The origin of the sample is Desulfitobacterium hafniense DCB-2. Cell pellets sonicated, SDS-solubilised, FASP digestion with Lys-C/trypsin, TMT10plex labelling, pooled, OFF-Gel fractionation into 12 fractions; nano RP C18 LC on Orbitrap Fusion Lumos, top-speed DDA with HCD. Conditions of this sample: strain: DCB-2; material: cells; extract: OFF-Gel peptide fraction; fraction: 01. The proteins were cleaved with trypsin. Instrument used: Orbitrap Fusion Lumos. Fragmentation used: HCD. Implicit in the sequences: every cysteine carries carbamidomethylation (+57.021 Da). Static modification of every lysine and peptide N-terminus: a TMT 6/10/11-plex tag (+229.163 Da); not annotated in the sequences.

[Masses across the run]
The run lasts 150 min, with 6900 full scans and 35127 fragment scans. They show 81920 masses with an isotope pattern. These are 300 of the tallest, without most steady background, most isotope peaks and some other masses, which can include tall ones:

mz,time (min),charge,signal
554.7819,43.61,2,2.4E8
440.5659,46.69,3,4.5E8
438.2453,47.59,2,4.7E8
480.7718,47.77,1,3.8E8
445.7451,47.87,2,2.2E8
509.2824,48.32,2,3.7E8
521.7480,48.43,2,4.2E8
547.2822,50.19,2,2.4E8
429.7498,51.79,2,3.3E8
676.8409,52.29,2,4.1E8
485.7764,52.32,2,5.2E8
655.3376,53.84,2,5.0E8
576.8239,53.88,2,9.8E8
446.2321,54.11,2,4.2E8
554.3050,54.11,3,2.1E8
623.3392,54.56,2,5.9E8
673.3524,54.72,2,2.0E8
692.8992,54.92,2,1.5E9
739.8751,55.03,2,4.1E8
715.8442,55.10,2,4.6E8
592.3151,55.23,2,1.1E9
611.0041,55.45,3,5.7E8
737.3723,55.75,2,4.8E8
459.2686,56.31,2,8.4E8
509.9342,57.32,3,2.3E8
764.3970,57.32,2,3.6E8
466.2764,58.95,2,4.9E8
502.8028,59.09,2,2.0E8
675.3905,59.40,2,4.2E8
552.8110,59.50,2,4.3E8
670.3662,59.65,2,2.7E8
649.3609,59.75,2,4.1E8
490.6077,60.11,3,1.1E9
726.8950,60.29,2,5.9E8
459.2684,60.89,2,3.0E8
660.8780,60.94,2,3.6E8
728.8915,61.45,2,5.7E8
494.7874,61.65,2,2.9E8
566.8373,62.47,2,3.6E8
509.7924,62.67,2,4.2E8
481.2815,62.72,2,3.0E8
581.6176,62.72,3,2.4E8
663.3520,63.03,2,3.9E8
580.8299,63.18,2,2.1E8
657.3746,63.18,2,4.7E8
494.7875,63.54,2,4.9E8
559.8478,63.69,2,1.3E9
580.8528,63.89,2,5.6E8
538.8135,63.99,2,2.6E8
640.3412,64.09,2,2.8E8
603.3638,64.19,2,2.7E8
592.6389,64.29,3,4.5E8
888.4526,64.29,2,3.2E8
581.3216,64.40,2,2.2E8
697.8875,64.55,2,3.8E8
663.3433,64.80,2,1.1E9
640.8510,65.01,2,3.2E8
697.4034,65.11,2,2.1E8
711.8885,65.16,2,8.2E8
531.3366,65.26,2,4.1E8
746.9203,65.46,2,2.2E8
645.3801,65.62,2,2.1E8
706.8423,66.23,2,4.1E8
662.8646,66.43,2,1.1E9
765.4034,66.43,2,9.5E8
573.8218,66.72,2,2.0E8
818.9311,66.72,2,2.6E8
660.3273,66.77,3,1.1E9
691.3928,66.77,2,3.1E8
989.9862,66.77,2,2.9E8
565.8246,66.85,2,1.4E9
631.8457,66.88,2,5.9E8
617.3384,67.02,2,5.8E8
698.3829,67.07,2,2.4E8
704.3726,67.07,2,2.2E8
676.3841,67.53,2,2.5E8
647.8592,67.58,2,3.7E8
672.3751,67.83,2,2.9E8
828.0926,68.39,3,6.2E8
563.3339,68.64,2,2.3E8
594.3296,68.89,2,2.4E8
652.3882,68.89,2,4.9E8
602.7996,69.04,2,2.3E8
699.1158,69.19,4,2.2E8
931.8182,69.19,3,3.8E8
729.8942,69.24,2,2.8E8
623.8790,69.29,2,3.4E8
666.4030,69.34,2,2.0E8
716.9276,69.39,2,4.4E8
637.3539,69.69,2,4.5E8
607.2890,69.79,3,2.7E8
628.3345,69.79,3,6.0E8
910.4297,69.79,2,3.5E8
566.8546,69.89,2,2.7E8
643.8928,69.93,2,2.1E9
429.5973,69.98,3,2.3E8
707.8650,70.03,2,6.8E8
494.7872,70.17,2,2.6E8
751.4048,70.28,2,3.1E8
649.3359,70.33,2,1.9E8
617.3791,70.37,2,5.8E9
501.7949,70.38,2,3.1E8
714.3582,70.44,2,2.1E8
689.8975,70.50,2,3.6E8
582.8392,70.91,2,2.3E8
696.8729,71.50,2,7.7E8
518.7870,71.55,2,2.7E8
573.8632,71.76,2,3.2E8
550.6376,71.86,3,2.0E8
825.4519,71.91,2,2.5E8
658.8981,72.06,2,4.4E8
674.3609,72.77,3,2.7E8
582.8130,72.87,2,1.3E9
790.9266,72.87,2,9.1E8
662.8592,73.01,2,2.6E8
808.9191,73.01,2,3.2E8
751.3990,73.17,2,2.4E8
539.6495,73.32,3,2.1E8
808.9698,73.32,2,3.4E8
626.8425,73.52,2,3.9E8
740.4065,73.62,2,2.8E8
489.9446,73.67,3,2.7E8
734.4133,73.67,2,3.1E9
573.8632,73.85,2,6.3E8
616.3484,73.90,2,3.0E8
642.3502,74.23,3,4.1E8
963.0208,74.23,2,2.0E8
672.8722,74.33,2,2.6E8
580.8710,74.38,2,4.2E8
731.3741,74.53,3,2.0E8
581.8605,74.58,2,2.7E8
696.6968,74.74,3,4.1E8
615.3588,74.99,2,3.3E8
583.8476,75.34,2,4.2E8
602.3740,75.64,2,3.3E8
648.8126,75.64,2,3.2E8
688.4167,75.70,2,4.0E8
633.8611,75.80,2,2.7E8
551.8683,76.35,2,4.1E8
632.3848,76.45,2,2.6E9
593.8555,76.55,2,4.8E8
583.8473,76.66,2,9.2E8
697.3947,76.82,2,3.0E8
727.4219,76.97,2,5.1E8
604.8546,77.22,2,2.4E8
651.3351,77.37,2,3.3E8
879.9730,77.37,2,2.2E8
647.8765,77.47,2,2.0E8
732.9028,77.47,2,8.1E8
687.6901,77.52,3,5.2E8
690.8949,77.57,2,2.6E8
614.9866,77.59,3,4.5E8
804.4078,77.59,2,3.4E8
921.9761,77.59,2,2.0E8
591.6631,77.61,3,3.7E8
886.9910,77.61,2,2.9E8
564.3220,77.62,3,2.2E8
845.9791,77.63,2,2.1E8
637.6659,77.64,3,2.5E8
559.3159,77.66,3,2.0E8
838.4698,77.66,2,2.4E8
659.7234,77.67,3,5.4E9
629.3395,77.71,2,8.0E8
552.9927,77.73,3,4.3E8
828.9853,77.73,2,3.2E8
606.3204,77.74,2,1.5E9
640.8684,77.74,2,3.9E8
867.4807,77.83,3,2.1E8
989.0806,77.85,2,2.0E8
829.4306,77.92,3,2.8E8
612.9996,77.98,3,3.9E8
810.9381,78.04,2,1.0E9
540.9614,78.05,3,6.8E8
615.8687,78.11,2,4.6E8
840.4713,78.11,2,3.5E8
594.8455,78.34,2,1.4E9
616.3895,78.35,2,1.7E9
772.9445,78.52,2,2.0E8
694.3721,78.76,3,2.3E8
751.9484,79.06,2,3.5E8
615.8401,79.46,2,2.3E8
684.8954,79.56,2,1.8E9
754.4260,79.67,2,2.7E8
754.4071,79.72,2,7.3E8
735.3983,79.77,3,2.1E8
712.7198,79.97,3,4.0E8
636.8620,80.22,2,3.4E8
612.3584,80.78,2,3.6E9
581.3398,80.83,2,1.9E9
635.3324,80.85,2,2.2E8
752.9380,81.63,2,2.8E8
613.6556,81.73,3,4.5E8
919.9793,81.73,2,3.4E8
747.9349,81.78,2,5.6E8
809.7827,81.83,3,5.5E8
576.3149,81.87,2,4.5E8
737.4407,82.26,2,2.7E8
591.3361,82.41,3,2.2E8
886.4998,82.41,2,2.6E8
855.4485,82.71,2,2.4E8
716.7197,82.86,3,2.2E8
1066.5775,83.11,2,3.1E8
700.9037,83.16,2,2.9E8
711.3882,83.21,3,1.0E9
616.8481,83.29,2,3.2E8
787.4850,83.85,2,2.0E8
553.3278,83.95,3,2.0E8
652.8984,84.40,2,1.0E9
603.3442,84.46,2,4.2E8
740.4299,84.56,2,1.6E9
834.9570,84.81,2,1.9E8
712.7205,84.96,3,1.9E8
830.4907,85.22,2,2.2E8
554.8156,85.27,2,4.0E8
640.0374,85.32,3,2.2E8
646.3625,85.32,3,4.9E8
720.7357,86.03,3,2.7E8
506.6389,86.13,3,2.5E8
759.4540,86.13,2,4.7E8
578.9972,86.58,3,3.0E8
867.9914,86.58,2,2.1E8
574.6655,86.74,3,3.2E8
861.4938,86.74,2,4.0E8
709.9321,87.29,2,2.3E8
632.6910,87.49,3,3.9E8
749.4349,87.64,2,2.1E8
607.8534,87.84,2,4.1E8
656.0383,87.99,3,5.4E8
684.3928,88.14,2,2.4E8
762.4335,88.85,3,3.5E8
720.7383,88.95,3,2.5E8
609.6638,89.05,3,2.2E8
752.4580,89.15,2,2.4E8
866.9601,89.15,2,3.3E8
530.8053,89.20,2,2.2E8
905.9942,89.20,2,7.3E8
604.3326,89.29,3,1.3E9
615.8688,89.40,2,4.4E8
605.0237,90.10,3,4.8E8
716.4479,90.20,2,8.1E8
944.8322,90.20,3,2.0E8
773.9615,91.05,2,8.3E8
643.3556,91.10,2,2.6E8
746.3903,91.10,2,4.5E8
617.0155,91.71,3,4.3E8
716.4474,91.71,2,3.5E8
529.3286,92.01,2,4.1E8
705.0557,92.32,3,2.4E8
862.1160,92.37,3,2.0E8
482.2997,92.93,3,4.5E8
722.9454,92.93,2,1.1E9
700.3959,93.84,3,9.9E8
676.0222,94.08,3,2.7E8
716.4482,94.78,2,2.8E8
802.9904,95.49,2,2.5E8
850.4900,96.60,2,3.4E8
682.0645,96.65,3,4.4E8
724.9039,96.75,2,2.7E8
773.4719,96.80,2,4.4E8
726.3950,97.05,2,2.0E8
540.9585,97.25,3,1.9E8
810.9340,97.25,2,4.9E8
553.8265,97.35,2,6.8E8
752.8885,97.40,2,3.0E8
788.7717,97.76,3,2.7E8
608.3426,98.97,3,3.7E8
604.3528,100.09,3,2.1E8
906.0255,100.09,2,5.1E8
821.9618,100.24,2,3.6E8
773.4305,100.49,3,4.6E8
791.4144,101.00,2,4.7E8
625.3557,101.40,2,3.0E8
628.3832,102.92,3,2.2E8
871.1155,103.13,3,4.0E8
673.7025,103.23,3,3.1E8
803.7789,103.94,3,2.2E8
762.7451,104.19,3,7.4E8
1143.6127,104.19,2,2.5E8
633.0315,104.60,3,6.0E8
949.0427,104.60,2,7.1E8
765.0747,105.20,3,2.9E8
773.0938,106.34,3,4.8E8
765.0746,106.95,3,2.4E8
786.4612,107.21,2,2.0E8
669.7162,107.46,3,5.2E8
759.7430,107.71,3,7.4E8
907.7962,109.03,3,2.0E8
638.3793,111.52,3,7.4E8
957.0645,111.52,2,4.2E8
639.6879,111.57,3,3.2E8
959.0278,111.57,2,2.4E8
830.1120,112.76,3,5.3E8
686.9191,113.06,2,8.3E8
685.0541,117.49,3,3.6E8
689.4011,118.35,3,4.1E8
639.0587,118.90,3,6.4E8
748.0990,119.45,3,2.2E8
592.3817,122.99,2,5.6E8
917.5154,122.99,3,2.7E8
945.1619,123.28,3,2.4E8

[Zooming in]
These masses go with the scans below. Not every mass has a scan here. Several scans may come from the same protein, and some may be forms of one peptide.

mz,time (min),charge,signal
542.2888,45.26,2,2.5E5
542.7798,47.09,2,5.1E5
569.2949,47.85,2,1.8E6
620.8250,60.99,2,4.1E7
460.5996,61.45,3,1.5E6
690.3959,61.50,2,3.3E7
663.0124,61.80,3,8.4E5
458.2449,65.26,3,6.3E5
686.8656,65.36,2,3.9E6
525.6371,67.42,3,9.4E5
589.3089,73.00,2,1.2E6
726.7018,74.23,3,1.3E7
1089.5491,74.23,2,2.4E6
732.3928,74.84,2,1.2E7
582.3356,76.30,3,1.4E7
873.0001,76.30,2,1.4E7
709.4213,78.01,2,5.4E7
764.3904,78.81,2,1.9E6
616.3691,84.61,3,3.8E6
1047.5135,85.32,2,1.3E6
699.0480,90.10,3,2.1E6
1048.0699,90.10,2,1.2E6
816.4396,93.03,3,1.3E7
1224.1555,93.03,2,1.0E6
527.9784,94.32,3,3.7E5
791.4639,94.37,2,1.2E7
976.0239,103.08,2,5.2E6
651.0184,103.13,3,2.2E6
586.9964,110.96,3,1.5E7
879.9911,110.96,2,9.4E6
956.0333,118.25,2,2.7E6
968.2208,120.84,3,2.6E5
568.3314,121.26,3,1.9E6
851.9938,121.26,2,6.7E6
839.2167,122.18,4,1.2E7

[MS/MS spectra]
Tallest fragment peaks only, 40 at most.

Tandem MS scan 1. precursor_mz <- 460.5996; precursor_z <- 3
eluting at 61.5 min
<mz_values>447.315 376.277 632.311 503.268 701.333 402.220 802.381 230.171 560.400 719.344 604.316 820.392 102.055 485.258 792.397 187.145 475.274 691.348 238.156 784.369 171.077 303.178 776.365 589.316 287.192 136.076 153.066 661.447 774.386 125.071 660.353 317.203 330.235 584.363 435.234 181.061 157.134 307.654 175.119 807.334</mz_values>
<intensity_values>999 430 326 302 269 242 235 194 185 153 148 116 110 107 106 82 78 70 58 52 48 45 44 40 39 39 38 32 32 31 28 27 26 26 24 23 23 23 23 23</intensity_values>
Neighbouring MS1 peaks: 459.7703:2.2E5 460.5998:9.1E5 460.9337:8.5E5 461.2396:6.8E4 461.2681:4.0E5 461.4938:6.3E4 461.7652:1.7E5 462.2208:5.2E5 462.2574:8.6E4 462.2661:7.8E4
Annotation:
376.277: y1
447.315: y2
560.400: y3
661.447: y4
287.192: b1
402.220: b2
503.268: b3
632.311: b4
719.344: b5
820.392: b6
485.258: b3-H2O
701.333: b5-H2O
802.381: b6-H2O
475.274: a3
604.316: a4
691.348: a5
792.397: a6
102.055: Imm-E
230.171: intact tag
Ranking:
#1 GDTESTLAK (confidence 0.99)

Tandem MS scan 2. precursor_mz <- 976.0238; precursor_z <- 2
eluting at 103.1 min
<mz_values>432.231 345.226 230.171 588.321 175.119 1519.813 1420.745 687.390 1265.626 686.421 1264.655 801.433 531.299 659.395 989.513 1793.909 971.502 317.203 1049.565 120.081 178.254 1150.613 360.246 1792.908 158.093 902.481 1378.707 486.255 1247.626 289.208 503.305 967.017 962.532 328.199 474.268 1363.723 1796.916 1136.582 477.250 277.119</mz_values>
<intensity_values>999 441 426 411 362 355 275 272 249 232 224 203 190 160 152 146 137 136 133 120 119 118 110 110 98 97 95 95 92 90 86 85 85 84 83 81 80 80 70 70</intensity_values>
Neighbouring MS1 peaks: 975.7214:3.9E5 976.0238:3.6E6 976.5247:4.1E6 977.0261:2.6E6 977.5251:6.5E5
Annotation:
175.119: y1
345.226: y3
474.268: y4
686.421: y6
962.532: y8
1049.565: y9
1150.613: y10
1264.655: y11
1363.723: y12
1420.745: y13
1519.813: y14
317.203: b1
432.231: b2
531.299: b3
588.321: b4
687.390: b5
801.433: b6
902.481: b7
989.513: b8
1136.582: b9
1265.626: b10
1378.707: b11
158.093: y1-NH3
328.199: y3-NH3
971.502: b8-H2O
289.208: a1
503.305: a3
659.395: a5
967.017: p-H2O++
277.119: internal FE
120.081: Imm-F
230.171: intact tag
Ranking:
#1 SDVGVNTSFELVEGLR (confidence 0.99)

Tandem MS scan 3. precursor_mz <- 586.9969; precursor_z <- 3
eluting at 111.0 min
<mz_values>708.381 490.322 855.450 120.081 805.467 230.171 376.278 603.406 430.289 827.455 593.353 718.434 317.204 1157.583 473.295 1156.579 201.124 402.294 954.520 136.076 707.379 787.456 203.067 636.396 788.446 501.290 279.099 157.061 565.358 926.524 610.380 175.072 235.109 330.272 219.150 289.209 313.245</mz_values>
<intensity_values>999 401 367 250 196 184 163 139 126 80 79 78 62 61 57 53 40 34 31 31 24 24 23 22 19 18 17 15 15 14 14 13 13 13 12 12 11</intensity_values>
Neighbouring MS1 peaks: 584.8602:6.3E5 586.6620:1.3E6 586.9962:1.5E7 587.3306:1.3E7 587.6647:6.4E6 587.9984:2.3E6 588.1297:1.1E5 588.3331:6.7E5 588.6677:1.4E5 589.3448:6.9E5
Annotation:
376.278: y1
490.322: y2
603.406: y3
718.434: y4
805.467: y5
317.204: b1
430.289: b2
593.353: b3
708.381: b4
855.450: b5
954.520: b6
1156.579: b8
473.295: y2-NH3
787.456: y5-H2O
788.446: y5-NH3
289.209: a1
402.294: a2
565.358: a3
827.455: a5
926.524: a6
175.072: internal SD-CO
203.067: internal SD
279.099: internal YD
120.081: Imm-F
136.076: Imm-Y
230.171: intact tag
1157.583: b8 iso1
Ranking:
#1 SIYDFVSDLNK (confidence 0.99)

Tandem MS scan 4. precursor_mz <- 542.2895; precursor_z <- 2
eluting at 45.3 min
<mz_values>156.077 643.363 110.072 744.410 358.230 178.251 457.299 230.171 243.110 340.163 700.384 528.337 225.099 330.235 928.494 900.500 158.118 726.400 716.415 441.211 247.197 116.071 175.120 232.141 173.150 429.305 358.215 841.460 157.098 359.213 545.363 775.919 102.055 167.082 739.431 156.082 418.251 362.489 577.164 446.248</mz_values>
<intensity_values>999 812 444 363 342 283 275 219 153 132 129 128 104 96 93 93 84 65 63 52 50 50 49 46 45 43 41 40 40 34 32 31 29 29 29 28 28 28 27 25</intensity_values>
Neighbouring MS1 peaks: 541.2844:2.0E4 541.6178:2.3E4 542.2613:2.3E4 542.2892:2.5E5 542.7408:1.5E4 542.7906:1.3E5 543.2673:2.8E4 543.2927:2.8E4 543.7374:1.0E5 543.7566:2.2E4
Annotation:
156.077: y1
243.110: y2
340.163: y3
441.211: y4
358.230: b1
457.299: b2
528.337: b3
643.363: b4
744.410: b5
841.460: b6
928.494: b7
225.099: y2-H2O
726.400: b5-H2O
330.235: a1
429.305: a2
716.415: a5
900.500: a7
110.072: Imm-H
230.171: intact tag
Ranking:
#1 QVADTPSH (confidence 0.99)

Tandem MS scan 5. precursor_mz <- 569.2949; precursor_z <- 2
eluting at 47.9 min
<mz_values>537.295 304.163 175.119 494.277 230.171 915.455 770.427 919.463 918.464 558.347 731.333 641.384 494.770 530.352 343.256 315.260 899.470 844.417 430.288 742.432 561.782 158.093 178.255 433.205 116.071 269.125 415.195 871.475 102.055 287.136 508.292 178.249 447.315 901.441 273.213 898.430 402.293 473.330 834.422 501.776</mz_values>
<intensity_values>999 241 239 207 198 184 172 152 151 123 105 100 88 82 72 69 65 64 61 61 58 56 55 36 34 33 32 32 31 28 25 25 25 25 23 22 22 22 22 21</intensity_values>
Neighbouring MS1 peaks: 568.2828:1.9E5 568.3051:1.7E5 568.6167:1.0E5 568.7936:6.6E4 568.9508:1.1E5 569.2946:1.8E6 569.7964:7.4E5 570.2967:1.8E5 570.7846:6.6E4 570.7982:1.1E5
Annotation:
175.119: y1
304.163: y2
433.205: y3
343.256: b1
430.288: b2
558.347: b3
834.422: b5
158.093: y1-NH3
287.136: y2-NH3
415.195: y3-H2O
731.333: y6-CH4SO
641.384: b4-CH4SO
770.427: b5-CH4SO
899.470: b6-CH4SO
315.260: a1
402.293: a2
530.352: a3
537.295: p-CH4SO++
102.055: Imm-E
230.171: intact tag
Ranking:
#1 LSQM(ox)EER (confidence 0.99)

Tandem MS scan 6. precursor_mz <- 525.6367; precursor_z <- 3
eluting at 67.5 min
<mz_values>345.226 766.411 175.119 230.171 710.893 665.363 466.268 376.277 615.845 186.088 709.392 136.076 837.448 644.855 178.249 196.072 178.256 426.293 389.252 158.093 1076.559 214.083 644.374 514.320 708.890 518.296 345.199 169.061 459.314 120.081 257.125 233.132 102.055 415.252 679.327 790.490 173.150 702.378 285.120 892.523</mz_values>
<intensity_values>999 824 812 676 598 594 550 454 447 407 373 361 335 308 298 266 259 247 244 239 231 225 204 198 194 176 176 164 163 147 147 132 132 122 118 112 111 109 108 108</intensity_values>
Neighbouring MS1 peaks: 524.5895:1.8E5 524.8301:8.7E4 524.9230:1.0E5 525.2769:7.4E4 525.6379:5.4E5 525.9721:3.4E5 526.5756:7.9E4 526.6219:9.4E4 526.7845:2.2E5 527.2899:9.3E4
Annotation:
175.119: y1
345.226: y3
644.374: y6
345.199: b1
466.268: b4++
615.845: b7++
158.093: y1-NH3
230.171: intact tag
Ranking:
#1 DKNDLADGLR (confidence 0.90)

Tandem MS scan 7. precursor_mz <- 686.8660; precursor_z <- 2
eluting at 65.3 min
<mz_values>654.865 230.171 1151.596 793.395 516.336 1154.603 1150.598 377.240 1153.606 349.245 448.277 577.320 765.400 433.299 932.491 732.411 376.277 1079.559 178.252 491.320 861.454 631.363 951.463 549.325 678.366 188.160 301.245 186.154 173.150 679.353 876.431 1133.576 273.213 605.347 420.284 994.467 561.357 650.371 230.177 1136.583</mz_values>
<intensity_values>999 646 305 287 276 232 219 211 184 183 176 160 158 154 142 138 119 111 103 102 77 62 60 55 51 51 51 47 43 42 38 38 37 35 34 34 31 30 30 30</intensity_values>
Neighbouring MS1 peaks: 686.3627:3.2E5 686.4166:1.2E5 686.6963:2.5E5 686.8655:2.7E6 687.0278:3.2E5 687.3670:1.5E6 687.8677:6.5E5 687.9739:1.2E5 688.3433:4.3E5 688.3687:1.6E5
Annotation:
376.277: y1
433.299: y2
377.240: b1
448.277: b2
577.320: b3
678.366: b4
793.395: b5
516.336: y3-CH4SO
631.363: y4-CH4SO
732.411: y5-CH4SO
861.454: y6-CH4SO
932.491: y7-CH4SO
876.431: b6-CH4SO
349.245: a1
420.284: a2
549.325: a3
650.371: a4
765.400: a5
654.865: p-CH4SO++
230.171: intact tag
Ranking:
#1 FAETDM(ox)GK (confidence 0.99)

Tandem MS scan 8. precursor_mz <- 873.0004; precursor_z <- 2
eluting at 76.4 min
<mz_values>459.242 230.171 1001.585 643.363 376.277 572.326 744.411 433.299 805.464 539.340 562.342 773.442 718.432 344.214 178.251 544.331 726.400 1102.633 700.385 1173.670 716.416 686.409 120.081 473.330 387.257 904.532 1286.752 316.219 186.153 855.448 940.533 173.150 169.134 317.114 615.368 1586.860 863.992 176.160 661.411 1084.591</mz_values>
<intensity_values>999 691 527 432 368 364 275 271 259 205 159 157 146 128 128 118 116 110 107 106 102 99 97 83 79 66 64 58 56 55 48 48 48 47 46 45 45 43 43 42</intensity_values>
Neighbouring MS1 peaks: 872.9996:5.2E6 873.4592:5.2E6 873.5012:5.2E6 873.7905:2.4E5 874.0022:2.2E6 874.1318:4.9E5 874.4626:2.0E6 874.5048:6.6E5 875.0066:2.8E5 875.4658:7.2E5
Annotation:
376.277: y1
433.299: y2
562.342: y3
661.411: y4
718.432: y5
805.464: y6
904.532: y7
1001.585: y8
1102.633: y9
1173.670: y10
1286.752: y11
344.214: b1
459.242: b2
572.326: b3
643.363: b4
744.411: b5
940.533: b7
1084.591: b9
726.400: b5-H2O
316.219: a1
544.331: a3
615.368: a4
716.416: a5
863.992: p-H2O++
230.171: intact tag
Ranking:
#1 NDIATPVSGVEGK (confidence 0.99)

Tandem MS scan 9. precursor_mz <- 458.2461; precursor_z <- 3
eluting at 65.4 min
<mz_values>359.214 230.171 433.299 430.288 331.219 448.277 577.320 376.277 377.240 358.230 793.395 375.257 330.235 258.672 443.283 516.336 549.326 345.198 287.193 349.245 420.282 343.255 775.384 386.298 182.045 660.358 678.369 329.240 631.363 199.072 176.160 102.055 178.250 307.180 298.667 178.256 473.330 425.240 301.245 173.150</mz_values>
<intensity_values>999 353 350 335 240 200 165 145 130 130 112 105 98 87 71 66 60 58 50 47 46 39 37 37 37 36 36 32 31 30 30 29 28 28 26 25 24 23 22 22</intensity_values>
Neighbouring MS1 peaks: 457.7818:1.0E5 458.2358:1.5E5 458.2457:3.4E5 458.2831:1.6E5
Same neutral mass as scan 7, in a different charge state and at about the same time. Recurring here: scan 7's b1, b2, b3, b4, b5, y1 and y2.
Annotation:
376.277: y1
433.299: y2
377.240: b1
448.277: b2
577.320: b3
678.369: b4
793.395: b5
516.336: y3-CH4SO
631.363: y4-CH4SO
660.358: b4-H2O
775.384: b5-H2O
349.245: a1
420.282: a2
549.326: a3
102.055: Imm-E
230.171: intact tag
Ranking:
#1 FAETDM(ox)GK (confidence 0.99)

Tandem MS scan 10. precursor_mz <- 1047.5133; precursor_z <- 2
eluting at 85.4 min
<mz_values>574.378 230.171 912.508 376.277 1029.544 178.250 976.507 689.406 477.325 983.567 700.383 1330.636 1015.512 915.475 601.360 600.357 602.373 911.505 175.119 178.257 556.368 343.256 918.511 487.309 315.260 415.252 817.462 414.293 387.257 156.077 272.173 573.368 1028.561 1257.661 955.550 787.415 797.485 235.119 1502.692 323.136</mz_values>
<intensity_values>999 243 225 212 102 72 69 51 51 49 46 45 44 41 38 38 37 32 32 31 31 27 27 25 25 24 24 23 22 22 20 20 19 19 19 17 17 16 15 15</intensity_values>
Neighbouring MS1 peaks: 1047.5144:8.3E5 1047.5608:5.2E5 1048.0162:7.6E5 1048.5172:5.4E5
Annotation:
175.119: y1
415.252: b2
700.383: b5
787.415: b6
915.475: b7
1028.561: b8
1257.661: b10
1330.636: y11-CH4SO
1502.692: y13-CH4SO
387.257: a2
1015.512: p-CH4SO++
230.171: intact tag
Ranking:
#1 GQLGDSQITQWEEM(ox)AR (confidence 0.90)

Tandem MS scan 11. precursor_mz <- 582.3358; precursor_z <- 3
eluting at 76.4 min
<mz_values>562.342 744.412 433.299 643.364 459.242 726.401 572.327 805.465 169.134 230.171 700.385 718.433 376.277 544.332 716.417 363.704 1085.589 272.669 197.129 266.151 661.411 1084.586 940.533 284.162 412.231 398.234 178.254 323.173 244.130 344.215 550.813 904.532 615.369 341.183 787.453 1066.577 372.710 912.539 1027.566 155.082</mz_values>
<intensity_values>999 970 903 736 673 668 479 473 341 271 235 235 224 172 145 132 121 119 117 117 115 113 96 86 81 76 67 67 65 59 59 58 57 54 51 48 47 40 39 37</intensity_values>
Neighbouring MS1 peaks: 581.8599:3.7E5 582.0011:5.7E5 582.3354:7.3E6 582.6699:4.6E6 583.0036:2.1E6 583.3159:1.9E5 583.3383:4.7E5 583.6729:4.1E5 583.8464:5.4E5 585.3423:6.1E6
The same neutral mass as scan 8, in a different charge state and at about the same time. Recurring here: scan 8's b9, y1, y2, y3, y4, y5, y6 and y7.
Annotation:
376.277: y1
433.299: y2
562.342: y3
661.411: y4
718.433: y5
805.465: y6
904.532: y7
344.215: b1
459.242: b2
572.327: b3
643.364: b4
744.412: b5
940.533: b7
1027.566: b8
1084.586: b9
272.669: y3-H2O++
787.453: y6-H2O
726.401: b5-H2O
1066.577: b9-H2O
544.332: a3
615.369: a4
716.417: a5
912.539: a7
169.134: internal PV-CO
197.129: internal PV
244.130: internal VSG
266.151: internal PVS-H2O
284.162: internal PVS
341.183: internal PVSG
230.171: intact tag
1085.589: b9 iso1
Ranking:
#1 NDIATPVSGVEGK (confidence 0.99)

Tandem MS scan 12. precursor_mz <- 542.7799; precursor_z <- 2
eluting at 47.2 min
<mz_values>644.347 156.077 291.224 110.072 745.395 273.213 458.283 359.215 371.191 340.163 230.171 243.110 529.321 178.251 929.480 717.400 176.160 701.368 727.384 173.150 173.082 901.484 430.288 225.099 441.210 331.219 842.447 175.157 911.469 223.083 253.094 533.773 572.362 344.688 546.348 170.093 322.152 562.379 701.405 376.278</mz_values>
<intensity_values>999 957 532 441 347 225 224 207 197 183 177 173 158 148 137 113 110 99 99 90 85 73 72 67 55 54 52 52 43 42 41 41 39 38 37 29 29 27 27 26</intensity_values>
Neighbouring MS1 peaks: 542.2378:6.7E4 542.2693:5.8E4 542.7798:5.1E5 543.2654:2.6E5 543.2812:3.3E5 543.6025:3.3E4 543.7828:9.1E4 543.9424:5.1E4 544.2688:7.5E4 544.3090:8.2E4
Against scan 4, the neutral mass is about 0.98 Da heavier. The peaks in common include that scan's y1, y2, y3 and y4. Moved by the same mass: scan 4's b1 to 359.215, b2 to 458.283, b3 to 529.321, b4 to 644.347, b5 to 745.395.
Annotation:
156.077: y1
243.110: y2
340.163: y3
441.210: y4
359.215: b1
458.283: b2
529.321: b3
644.347: b4
745.395: b5
842.447: b6
929.480: b7
225.099: y2-H2O
322.152: y3-H2O
727.384: b5-H2O
911.469: b7-H2O
331.219: a1
430.288: a2
717.400: a5
901.484: a7
533.773: p-H2O++
110.072: Imm-H
230.171: intact tag
Ranking:
#1 Q(deam)VADTPSH (confidence 0.99)

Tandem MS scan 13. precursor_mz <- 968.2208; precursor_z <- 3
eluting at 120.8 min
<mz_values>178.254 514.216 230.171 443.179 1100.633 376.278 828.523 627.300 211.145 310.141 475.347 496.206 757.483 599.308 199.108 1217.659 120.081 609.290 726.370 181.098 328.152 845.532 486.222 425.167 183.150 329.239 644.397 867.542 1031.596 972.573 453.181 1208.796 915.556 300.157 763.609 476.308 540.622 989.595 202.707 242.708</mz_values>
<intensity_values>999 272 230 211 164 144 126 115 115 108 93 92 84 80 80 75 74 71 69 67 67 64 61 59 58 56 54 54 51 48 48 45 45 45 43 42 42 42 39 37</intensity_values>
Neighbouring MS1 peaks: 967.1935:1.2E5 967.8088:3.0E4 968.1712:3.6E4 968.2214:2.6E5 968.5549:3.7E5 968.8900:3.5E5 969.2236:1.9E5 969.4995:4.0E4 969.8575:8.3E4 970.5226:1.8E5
Annotation:
376.278: y1
475.347: y2
845.532: y6
1031.596: y8
1217.659: y10
329.239: b1
476.308: b2
644.397: b4
757.483: b5
828.523: b6
915.556: b7
972.573: b8
1100.633: b9
120.081: Imm-F
230.171: intact tag
Ranking:
#1 VFPALASGQPLIYVGEGEGAEIVK (confidence 0.99)

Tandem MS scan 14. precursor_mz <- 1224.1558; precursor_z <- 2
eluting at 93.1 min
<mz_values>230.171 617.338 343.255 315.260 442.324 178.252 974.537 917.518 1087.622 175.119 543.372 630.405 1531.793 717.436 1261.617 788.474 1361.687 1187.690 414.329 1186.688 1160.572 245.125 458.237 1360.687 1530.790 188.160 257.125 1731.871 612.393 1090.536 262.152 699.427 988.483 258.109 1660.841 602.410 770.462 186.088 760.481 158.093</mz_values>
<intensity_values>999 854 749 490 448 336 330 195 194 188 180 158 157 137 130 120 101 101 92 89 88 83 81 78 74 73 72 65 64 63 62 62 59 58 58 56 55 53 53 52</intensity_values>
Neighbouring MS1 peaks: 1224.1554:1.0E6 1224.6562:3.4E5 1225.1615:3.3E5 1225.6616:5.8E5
Annotation:
175.119: y1
262.152: y2
617.338: y6
988.483: y10
1160.572: y12
1261.617: y13
1360.687: y14
1530.790: y16
343.255: b1
442.324: b2
543.372: b3
630.405: b4
717.436: b5
788.474: b6
917.518: b7
974.537: b8
1087.622: b9
1186.688: b10
158.093: y1-NH3
245.125: y2-NH3
458.237: y4-NH3
612.393: b4-H2O
699.427: b5-H2O
770.462: b6-H2O
315.260: a1
414.329: a2
602.410: a4
760.481: a6
186.088: internal AN
257.125: internal ANA
258.109: internal AEG
230.171: intact tag
1187.690: b10 iso1
1361.687: y14 iso1
Ranking:
#1 IVTSSAEGIVTATANADAANVSR (confidence 0.99)

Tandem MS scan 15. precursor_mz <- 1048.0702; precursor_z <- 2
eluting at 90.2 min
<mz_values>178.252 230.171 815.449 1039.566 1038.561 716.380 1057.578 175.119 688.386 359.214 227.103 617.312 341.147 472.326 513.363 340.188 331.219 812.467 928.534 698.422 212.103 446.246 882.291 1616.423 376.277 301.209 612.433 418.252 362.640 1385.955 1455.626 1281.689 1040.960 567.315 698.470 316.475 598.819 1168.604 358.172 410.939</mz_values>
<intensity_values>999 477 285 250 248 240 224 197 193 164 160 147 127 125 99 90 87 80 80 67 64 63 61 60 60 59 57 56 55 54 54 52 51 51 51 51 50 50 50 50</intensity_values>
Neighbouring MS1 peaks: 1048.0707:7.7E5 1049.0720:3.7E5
Annotation:
175.119: y1
472.326: y4
698.422: y6
812.467: y7
1038.561: y9
359.214: b1
446.246: b2
617.312: b5
716.380: b6
815.449: b7
928.534: b8
1057.578: b9
331.219: a1
418.252: a2
688.386: a6
1039.566: p-NH3++
212.103: internal NP
227.103: internal EP
340.188: internal LEP
341.147: internal PEN
230.171: intact tag
Ranking:
#1 ESGGGVVLEPENPELLAR (confidence 0.99)

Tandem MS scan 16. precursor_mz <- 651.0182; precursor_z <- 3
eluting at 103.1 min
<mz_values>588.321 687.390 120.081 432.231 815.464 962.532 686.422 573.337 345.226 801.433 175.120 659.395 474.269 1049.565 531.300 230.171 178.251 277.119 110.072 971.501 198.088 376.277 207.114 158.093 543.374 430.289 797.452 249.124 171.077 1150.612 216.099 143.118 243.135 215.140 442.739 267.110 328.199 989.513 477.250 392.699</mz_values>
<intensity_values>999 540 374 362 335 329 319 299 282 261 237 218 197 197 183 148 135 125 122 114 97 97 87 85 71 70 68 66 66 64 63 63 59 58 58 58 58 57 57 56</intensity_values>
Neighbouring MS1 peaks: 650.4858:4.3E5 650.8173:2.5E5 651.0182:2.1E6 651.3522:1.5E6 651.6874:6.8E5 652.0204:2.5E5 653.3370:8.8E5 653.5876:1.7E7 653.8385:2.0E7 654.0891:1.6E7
Same neutral mass as scan 2, in a different charge state and at about the same time. Recurring here: that scan's b8, y1, y3, y4, y6, y8, y9 and y10.
Annotation:
175.120: y1
345.226: y3
474.269: y4
573.337: y5
686.422: y6
815.464: y7
962.532: y8
1049.565: y9
1150.612: y10
432.231: b2
531.300: b3
588.321: b4
687.390: b5
801.433: b6
989.513: b8
158.093: y1-NH3
328.199: y3-NH3
797.452: y7-H2O
971.501: b8-H2O
659.395: a5
198.088: internal NT-H2O
215.140: internal EL-CO
216.099: internal NT
243.135: internal EL
249.124: internal FE-CO
277.119: internal FE
120.081: Imm-F
230.171: intact tag
Ranking:
#1 SDVGVNTSFELVEGLR (confidence 0.99)

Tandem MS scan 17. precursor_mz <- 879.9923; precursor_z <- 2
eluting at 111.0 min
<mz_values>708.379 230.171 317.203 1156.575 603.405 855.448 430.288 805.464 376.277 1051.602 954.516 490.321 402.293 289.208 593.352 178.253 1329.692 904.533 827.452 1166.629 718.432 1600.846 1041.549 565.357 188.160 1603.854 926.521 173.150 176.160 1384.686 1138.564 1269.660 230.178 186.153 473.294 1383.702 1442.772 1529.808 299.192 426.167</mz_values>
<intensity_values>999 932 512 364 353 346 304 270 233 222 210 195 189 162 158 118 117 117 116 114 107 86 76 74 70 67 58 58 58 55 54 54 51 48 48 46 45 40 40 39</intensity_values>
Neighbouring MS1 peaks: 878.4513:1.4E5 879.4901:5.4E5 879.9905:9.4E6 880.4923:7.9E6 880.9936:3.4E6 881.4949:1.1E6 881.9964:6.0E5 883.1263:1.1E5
Same neutral mass as scan 3, in a different charge state and at about the same time. Shared peaks include that scan's b5, b6, b8, y1, y2, y3, y4 and y5.
Annotation:
376.277: y1
490.321: y2
603.405: y3
718.432: y4
805.464: y5
904.533: y6
1051.602: y7
1166.629: y8
1329.692: y9
1442.772: y10
317.203: b1
430.288: b2
593.352: b3
708.379: b4
855.448: b5
954.516: b6
1041.549: b7
1156.575: b8
1269.660: b9
1383.702: b10
473.294: y2-NH3
1138.564: b8-H2O
289.208: a1
402.293: a2
565.357: a3
827.452: a5
926.521: a6
426.167: internal YDF
230.171: intact tag
Ranking:
#1 SIYDFVSDLNK (confidence 0.99)

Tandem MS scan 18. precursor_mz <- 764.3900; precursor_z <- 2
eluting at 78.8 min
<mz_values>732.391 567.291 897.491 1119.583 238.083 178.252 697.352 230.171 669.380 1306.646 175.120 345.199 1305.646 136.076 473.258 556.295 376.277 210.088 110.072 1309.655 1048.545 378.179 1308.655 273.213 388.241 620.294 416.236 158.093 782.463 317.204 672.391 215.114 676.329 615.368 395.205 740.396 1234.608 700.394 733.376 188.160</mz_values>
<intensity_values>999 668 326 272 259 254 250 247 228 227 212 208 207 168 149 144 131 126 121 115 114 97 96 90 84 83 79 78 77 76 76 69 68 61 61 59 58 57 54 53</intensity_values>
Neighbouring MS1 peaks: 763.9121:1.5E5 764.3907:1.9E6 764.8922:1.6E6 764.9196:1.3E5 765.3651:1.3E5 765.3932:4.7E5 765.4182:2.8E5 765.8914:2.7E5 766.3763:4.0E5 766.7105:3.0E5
Annotation:
175.120: y1
395.205: y3
567.291: y5
345.199: b1
416.236: b2
473.258: b3
620.294: b4
733.376: b5
158.093: y1-NH3
215.114: y2-NH3
378.179: y3-NH3
1048.545: y10-CH4SO
1119.583: y11-CH4SO
556.295: b4-CH4SO
669.380: b5-CH4SO
782.463: b6-CH4SO
897.491: b7-CH4SO
317.204: a1
388.241: a2
732.391: p-CH4SO++
136.076: Imm-Y
230.171: intact tag
Ranking:
#1 DAGM(ox)LIDATYGR (confidence 0.99)

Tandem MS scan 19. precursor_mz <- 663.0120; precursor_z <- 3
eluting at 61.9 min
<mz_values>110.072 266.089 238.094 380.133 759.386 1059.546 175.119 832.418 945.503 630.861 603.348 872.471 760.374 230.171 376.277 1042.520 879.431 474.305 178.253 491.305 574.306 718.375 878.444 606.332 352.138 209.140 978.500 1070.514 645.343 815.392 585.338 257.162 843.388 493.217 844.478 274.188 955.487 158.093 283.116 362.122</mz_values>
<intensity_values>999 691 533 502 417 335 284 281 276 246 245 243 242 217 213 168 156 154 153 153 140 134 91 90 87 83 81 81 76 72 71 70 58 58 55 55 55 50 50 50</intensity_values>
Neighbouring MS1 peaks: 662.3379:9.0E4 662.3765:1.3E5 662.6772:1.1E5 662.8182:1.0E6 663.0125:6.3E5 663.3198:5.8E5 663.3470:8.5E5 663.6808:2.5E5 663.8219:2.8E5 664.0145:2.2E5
Annotation:
376.277: y1
491.305: y2
606.332: y3
879.431: y6
978.500: y7
574.306: b4
645.343: b5
759.386: b6
872.471: b7
844.478: a7
110.072: Imm-H
230.171: intact tag
Ranking:
#1 ATGDANIHVSADN(deam)DK (confidence 0.99)

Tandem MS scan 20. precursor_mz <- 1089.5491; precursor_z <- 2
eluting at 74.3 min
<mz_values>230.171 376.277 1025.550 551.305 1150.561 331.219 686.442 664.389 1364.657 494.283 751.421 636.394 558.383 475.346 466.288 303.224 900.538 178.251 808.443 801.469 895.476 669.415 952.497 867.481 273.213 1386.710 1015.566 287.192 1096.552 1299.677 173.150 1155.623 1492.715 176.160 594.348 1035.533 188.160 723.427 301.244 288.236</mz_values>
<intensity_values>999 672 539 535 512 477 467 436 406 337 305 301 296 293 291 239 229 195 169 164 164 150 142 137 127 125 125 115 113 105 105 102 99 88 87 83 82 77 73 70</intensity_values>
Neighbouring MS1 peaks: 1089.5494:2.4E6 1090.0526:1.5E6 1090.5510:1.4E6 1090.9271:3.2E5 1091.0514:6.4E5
Annotation:
376.277: y1
475.346: y2
331.219: b1
494.283: b2
551.305: b3
664.389: b4
751.421: b5
808.443: b6
895.476: b7
952.497: b8
558.383: y3-CH4SO
686.442: y4-CH4SO
801.469: y5-CH4SO
900.538: y6-CH4SO
1015.566: y7-CH4SO
1035.533: b9-CH4SO
1150.561: b10-CH4SO
1364.657: b12-CH4SO
1492.715: b13-CH4SO
303.224: a1
466.288: a2
636.394: a4
723.427: a5
867.481: a7
230.171: intact tag
Ranking:
#1 TYGLSGSGM(ox)DVDQM(ox)VK (confidence 0.99)

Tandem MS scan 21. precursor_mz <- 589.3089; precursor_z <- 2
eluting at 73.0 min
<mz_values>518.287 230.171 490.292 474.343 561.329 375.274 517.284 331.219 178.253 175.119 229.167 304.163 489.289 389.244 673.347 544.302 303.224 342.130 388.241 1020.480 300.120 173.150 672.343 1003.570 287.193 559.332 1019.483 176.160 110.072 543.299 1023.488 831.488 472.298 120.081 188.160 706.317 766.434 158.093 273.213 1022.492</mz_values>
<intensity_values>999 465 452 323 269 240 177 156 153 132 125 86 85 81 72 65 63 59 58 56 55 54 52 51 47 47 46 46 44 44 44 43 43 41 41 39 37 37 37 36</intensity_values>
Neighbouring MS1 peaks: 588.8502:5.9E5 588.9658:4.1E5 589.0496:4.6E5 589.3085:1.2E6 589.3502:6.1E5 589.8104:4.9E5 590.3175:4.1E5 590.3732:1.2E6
Annotation:
175.119: y1
304.163: y2
706.317: y5
472.298: b2
559.332: b3
158.093: y1-NH3
230.171: intact tag
Ranking:
#1 LESWEER (confidence 0.90)

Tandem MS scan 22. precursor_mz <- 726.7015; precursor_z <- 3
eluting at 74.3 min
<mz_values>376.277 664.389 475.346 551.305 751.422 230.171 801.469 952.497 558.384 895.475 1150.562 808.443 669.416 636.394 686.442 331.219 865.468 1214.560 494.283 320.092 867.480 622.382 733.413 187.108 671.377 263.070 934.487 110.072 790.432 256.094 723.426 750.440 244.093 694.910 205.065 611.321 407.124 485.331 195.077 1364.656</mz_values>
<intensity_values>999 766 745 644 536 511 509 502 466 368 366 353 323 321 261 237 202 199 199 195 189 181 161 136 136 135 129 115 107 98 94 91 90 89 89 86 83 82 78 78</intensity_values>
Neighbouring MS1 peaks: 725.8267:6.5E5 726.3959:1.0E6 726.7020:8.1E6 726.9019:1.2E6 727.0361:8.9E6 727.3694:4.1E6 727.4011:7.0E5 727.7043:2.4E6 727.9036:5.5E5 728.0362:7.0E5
Same neutral mass as scan 20, in a different charge state and at about the same time. The peaks in common include that scan's b3, b4, b5, b6, b7, b8, y1 and y2.
Annotation:
376.277: y1
475.346: y2
622.382: y3
750.440: y4
865.468: y5
331.219: b1
494.283: b2
551.305: b3
664.389: b4
751.422: b5
808.443: b6
895.475: b7
952.497: b8
1214.560: b10
558.384: y3-CH4SO
686.442: y4-CH4SO
801.469: y5-CH4SO
733.413: b5-H2O
790.432: b6-H2O
934.487: b8-H2O
1150.562: b10-CH4SO
1364.656: b12-CH4SO
636.394: a4
723.426: a5
867.480: a7
205.065: internal GM(ox)
244.093: internal DQ
263.070: internal M(ox)D
320.092: internal GM(ox)D
407.124: internal SGM(ox)D
230.171: intact tag
Ranking:
#1 TYGLSGSGM(ox)DVDQM(ox)VK (confidence 0.99)

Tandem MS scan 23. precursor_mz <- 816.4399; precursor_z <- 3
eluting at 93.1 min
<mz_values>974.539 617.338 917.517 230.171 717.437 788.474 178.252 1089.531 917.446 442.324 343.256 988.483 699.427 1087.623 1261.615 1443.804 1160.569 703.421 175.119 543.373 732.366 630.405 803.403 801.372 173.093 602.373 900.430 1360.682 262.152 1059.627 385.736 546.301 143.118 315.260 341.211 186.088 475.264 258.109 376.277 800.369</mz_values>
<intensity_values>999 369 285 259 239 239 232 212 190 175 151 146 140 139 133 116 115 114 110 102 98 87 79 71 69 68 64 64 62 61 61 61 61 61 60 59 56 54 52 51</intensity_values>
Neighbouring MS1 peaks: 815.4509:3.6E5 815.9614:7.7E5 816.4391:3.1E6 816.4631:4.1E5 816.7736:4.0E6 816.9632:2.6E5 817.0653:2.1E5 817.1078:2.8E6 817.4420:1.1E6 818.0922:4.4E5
Same neutral mass as scan 14, at another charge and at about the same time. Recurring here: scan 14's b9, y1, y2, y6, y10, y12, y13 and y14.
Annotation:
175.119: y1
262.152: y2
475.264: y4
546.301: y5
617.338: y6
732.366: y7
803.403: y8
917.446: y9
988.483: y10
1089.531: y11
1160.569: y12
1261.615: y13
1360.682: y14
343.256: b1
442.324: b2
543.373: b3
630.405: b4
717.437: b5
788.474: b6
917.517: b7
974.539: b8
1087.623: b9
699.427: b5-H2O
315.260: a1
1059.627: a9
173.093: internal TA
186.088: internal AN
258.109: internal AEG
230.171: intact tag
Ranking:
#1 IVTSSAEGIVTATANADAANVSR (confidence 0.99)

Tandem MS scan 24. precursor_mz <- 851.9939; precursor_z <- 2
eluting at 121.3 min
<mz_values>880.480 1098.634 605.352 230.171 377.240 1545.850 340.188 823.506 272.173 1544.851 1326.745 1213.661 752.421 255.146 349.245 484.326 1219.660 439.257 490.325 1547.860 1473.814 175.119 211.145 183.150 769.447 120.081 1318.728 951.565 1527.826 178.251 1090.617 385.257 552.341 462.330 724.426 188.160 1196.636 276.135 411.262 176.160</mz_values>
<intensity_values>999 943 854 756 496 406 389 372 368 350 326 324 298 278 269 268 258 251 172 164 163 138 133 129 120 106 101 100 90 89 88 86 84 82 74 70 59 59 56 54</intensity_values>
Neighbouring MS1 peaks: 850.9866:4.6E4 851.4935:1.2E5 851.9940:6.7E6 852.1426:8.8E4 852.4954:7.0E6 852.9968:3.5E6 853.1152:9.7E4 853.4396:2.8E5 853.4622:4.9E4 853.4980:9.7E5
Annotation:
175.119: y1
272.173: y2
385.257: y3
484.326: y4
823.506: y7
951.565: y8
1098.634: y9
1213.661: y10
1326.745: y11
377.240: b1
490.325: b2
605.352: b3
752.421: b4
880.480: b5
1090.617: b7
1219.660: b8
1318.728: b9
255.146: y2-NH3
1196.636: y10-NH3
349.245: a1
462.330: a2
724.426: a4
183.150: internal PL-CO
211.145: internal PL
276.135: internal FQ
340.188: internal PLE
439.257: internal PLEV
552.341: internal PLEVI
120.081: Imm-F
230.171: intact tag
Ranking:
#1 FIDFQPLEVIPR (confidence 0.99)

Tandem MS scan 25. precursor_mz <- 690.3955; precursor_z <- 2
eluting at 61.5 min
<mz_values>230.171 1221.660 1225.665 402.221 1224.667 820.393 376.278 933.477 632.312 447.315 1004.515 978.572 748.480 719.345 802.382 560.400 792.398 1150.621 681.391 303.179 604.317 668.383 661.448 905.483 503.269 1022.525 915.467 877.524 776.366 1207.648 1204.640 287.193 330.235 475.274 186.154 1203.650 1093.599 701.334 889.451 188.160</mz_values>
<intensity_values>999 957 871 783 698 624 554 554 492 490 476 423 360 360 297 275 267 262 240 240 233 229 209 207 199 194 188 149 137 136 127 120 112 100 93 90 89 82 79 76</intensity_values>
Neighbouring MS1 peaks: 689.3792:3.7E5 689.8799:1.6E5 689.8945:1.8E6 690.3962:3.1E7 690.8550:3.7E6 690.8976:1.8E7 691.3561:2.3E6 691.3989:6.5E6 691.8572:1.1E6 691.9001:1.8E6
The same neutral mass as scan 1, in a different charge state and at about the same time. Recurring here: scan 1's b3, b4, b5, b6, y1, y2, y3 and y4.
Annotation:
376.278: y1
447.315: y2
560.400: y3
661.448: y4
748.480: y5
877.524: y6
978.572: y7
1093.599: y8
287.193: b1
402.221: b2
503.269: b3
632.312: b4
719.345: b5
820.393: b6
933.477: b7
1004.515: b8
701.334: b5-H2O
802.382: b6-H2O
915.467: b7-H2O
475.274: a3
604.317: a4
792.398: a6
905.483: a7
681.391: p-H2O++
230.171: intact tag
Ranking:
#1 GDTESTLAK (confidence 0.99)

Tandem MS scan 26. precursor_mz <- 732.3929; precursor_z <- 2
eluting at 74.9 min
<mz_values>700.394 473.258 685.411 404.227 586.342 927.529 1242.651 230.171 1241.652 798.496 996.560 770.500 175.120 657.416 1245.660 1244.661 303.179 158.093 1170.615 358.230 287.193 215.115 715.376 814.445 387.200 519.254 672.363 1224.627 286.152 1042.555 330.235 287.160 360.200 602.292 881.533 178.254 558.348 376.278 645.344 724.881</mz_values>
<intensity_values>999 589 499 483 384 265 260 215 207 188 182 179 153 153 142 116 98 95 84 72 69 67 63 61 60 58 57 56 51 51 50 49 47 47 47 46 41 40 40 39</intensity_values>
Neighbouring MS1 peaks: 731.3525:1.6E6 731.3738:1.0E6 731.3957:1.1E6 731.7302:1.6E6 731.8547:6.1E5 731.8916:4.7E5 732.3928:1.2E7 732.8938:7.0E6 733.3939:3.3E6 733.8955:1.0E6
Annotation:
175.120: y1
303.179: y3
404.227: y4
519.254: y5
287.193: b1
358.230: b2
473.258: b3
586.342: b4
685.411: b5
798.496: b6
158.093: y1-NH3
215.115: y2-NH3
286.152: y3-NH3
387.200: y4-NH3
602.292: y6-CH4SO
715.376: y7-CH4SO
814.445: y8-CH4SO
881.533: b7-CH4SO
927.529: b7-H2O
996.560: b8-CH4SO
1042.555: b8-H2O
330.235: a2
558.348: a4
657.416: a5
770.500: a6
700.394: p-CH4SO++
230.171: intact tag
Ranking:
#1 GADLVIM(ox)DTAGR (confidence 0.99)

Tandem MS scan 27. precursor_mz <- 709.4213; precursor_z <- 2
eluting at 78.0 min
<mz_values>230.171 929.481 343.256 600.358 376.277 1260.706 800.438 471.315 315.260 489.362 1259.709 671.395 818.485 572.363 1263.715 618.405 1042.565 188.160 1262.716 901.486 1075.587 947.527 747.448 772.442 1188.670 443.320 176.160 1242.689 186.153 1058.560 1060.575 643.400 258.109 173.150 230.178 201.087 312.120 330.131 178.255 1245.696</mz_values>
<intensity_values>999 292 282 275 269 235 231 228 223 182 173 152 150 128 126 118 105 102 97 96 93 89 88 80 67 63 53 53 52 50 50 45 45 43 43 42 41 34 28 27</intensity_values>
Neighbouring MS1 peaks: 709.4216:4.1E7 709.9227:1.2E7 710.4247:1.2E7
Annotation:
376.277: y1
489.362: y2
618.405: y3
747.448: y4
818.485: y5
947.527: y6
1075.587: y7
343.256: b1
471.315: b2
600.358: b3
671.395: b4
800.438: b5
929.481: b6
1042.565: b7
1058.560: y7-NH3
315.260: a1
443.320: a2
572.363: a3
643.400: a4
772.442: a5
901.486: a6
201.087: internal EA
258.109: internal QE
312.120: internal EAE-H2O
330.131: internal EAE
230.171: intact tag
Ranking:
#1 LQEAEELK (confidence 0.99)

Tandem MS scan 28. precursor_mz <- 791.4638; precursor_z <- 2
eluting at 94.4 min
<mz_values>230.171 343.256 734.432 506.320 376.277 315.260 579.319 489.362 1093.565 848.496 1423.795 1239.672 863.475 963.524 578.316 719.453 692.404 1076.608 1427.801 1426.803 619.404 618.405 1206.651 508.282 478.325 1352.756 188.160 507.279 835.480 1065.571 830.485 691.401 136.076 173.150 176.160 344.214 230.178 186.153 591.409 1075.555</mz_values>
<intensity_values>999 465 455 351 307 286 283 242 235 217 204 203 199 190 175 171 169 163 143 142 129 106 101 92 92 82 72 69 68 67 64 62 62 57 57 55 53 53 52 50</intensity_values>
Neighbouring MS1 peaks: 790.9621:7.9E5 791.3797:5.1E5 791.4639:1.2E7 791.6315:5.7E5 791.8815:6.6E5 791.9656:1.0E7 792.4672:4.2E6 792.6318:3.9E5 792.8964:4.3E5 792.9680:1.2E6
Annotation:
376.277: y1
489.362: y2
618.405: y3
719.453: y4
848.496: y5
963.524: y6
1076.608: y7
1239.672: y8
343.256: b1
506.320: b2
619.404: b3
734.432: b4
863.475: b5
1093.565: b7
1206.651: b8
830.485: y5-H2O
1075.555: b7-H2O
315.260: a1
478.325: a2
591.409: a3
835.480: a5
1065.571: a7
136.076: Imm-Y
230.171: intact tag
Ranking:
#1 LYLDETELK (confidence 0.99)

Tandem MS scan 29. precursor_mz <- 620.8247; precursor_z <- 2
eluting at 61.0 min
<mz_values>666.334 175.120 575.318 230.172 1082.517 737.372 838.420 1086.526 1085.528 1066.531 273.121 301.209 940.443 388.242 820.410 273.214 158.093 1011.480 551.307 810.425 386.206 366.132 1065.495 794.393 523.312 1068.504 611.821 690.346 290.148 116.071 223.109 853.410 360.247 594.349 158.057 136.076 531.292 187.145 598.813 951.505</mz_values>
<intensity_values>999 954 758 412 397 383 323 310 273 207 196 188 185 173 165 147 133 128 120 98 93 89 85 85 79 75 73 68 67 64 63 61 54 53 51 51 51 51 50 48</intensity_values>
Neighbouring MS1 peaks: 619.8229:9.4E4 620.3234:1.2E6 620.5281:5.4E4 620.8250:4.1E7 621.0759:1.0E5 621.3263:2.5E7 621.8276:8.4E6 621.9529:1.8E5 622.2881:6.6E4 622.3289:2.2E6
Annotation:
175.120: y1
290.148: y2
575.318: y5
690.346: y6
853.410: y7
940.443: y8
301.209: b1
388.242: b2
551.307: b3
666.334: b4
737.372: b5
838.420: b6
951.505: b7
1066.531: b8
158.093: y1-NH3
273.121: y2-NH3
386.206: y3-NH3
820.410: b6-H2O
273.214: a1
360.247: a2
523.312: a3
810.425: a6
611.821: p-H2O++
366.132: internal SYD
136.076: Imm-Y
230.172: intact tag
Ranking:
#1 ASYDATLDR (confidence 0.99)

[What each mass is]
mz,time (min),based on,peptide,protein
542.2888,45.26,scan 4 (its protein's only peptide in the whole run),QVADTPSH,Putative ComF operon protein (B8G031) (rests on one peptide)
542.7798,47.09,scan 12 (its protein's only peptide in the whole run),Q(deam)VADTPSH,Putative ComF operon protein (B8G031) (rests on one peptide)
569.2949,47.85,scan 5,LSQM(ox)EER,Flagellar hook-associated protein 2 (B8FTT2)
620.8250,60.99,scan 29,ASYDATLDR,Flagellar hook-associated protein 2 (B8FTT2)
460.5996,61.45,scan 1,GDTESTLAK,Flagellar hook-associated protein 2 (B8FTT2)
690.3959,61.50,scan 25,GDTESTLAK,Flagellar hook-associated protein 2 (B8FTT2)
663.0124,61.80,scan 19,ATGDANIHVSADN(deam)DK,Flagellar hook-associated protein 2 (B8FTT2)
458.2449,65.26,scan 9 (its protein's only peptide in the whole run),FAETDM(ox)GK,Metal dependent phosphohydrolase (B8FT78) (rests on one peptide)
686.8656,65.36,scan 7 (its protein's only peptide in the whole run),FAETDM(ox)GK,Metal dependent phosphohydrolase (B8FT78) (rests on one peptide)
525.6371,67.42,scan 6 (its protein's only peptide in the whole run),DKNDLADGLR,"Dimethylsulfoxide reductase, chain B (B8FV82) (rests on one peptide)"
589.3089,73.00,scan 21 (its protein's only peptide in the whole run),LESWEER,ABC transporter related (B8G2K1) (rests on one peptide)
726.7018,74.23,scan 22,TYGLSGSGM(ox)DVDQM(ox)VK,Flagellar hook-associated protein 2 (B8FTT2)
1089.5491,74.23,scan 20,TYGLSGSGM(ox)DVDQM(ox)VK,Flagellar hook-associated protein 2 (B8FTT2)
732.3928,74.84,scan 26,GADLVIM(ox)DTAGR,ftsY
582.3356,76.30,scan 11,NDIATPVSGVEGK,Flagellar hook-associated protein 2 (B8FTT2)
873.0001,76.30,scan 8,NDIATPVSGVEGK,Flagellar hook-associated protein 2 (B8FTT2)
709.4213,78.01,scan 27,LQEAEELK,ftsY
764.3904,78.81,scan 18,DAGM(ox)LIDATYGR,Dhaf_3895
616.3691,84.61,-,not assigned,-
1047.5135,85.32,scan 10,GQLGDSQITQWEEM(ox)AR,Flagellar hook-associated protein 2 (B8FTT2)
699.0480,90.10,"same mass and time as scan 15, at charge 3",ESGGGVVLEPENPELLAR,Glycosyl transferase group 1 (B8FWK2)
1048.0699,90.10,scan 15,ESGGGVVLEPENPELLAR,Glycosyl transferase group 1 (B8FWK2)
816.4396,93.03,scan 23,IVTSSAEGIVTATANADAANVSR,Flagellar hook-associated protein 2 (B8FTT2)
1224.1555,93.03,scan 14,IVTSSAEGIVTATANADAANVSR,Flagellar hook-associated protein 2 (B8FTT2)
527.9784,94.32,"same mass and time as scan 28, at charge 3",LYLDETELK,Flagellar hook-associated protein 2 (B8FTT2)
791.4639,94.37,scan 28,LYLDETELK,Flagellar hook-associated protein 2 (B8FTT2)
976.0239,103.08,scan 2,SDVGVNTSFELVEGLR,ftsY
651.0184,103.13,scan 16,SDVGVNTSFELVEGLR,ftsY
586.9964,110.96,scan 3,SIYDFVSDLNK,Flagellar hook-associated protein 2 (B8FTT2)
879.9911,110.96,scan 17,SIYDFVSDLNK,Flagellar hook-associated protein 2 (B8FTT2)
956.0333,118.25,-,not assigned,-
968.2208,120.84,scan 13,VFPALASGQPLIYVGEGEGAEIVK,Glycosyl transferase group 1 (B8FWK2)
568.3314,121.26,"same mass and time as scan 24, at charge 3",FIDFQPLEVIPR,Glycosyl transferase group 1 (B8FWK2)
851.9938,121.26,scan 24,FIDFQPLEVIPR,Glycosyl transferase group 1 (B8FWK2)
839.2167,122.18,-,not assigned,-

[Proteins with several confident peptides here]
- Scans 1, 3, 5, 8, 10, 11, 14, 17, 19, 20, 22, 23, 25, 28 and 29: 10 peptides of Flagellar hook-associated protein 2 (Dhaf_4166, B8FTT2). These scans cover residues 5-20, 75-97, 157-167, 174-182, 268-282, 322-337, 356-368, 389-397, 450-458 and 474-480 of its 510 residues.
- Scans 2, 16, 26 and 27: 3 peptides of Signal recognition particle receptor FtsY (ftsY, B8FRM3). These scans cover residues 55-70, 78-85 and 191-202 of its 320 residues.
- Scans 13, 15 and 24: 3 peptides of Glycosyl transferase group 1 (Dhaf_4499, B8FWK2). These scans cover residues 283-294 and 320-361 of its 408 residues.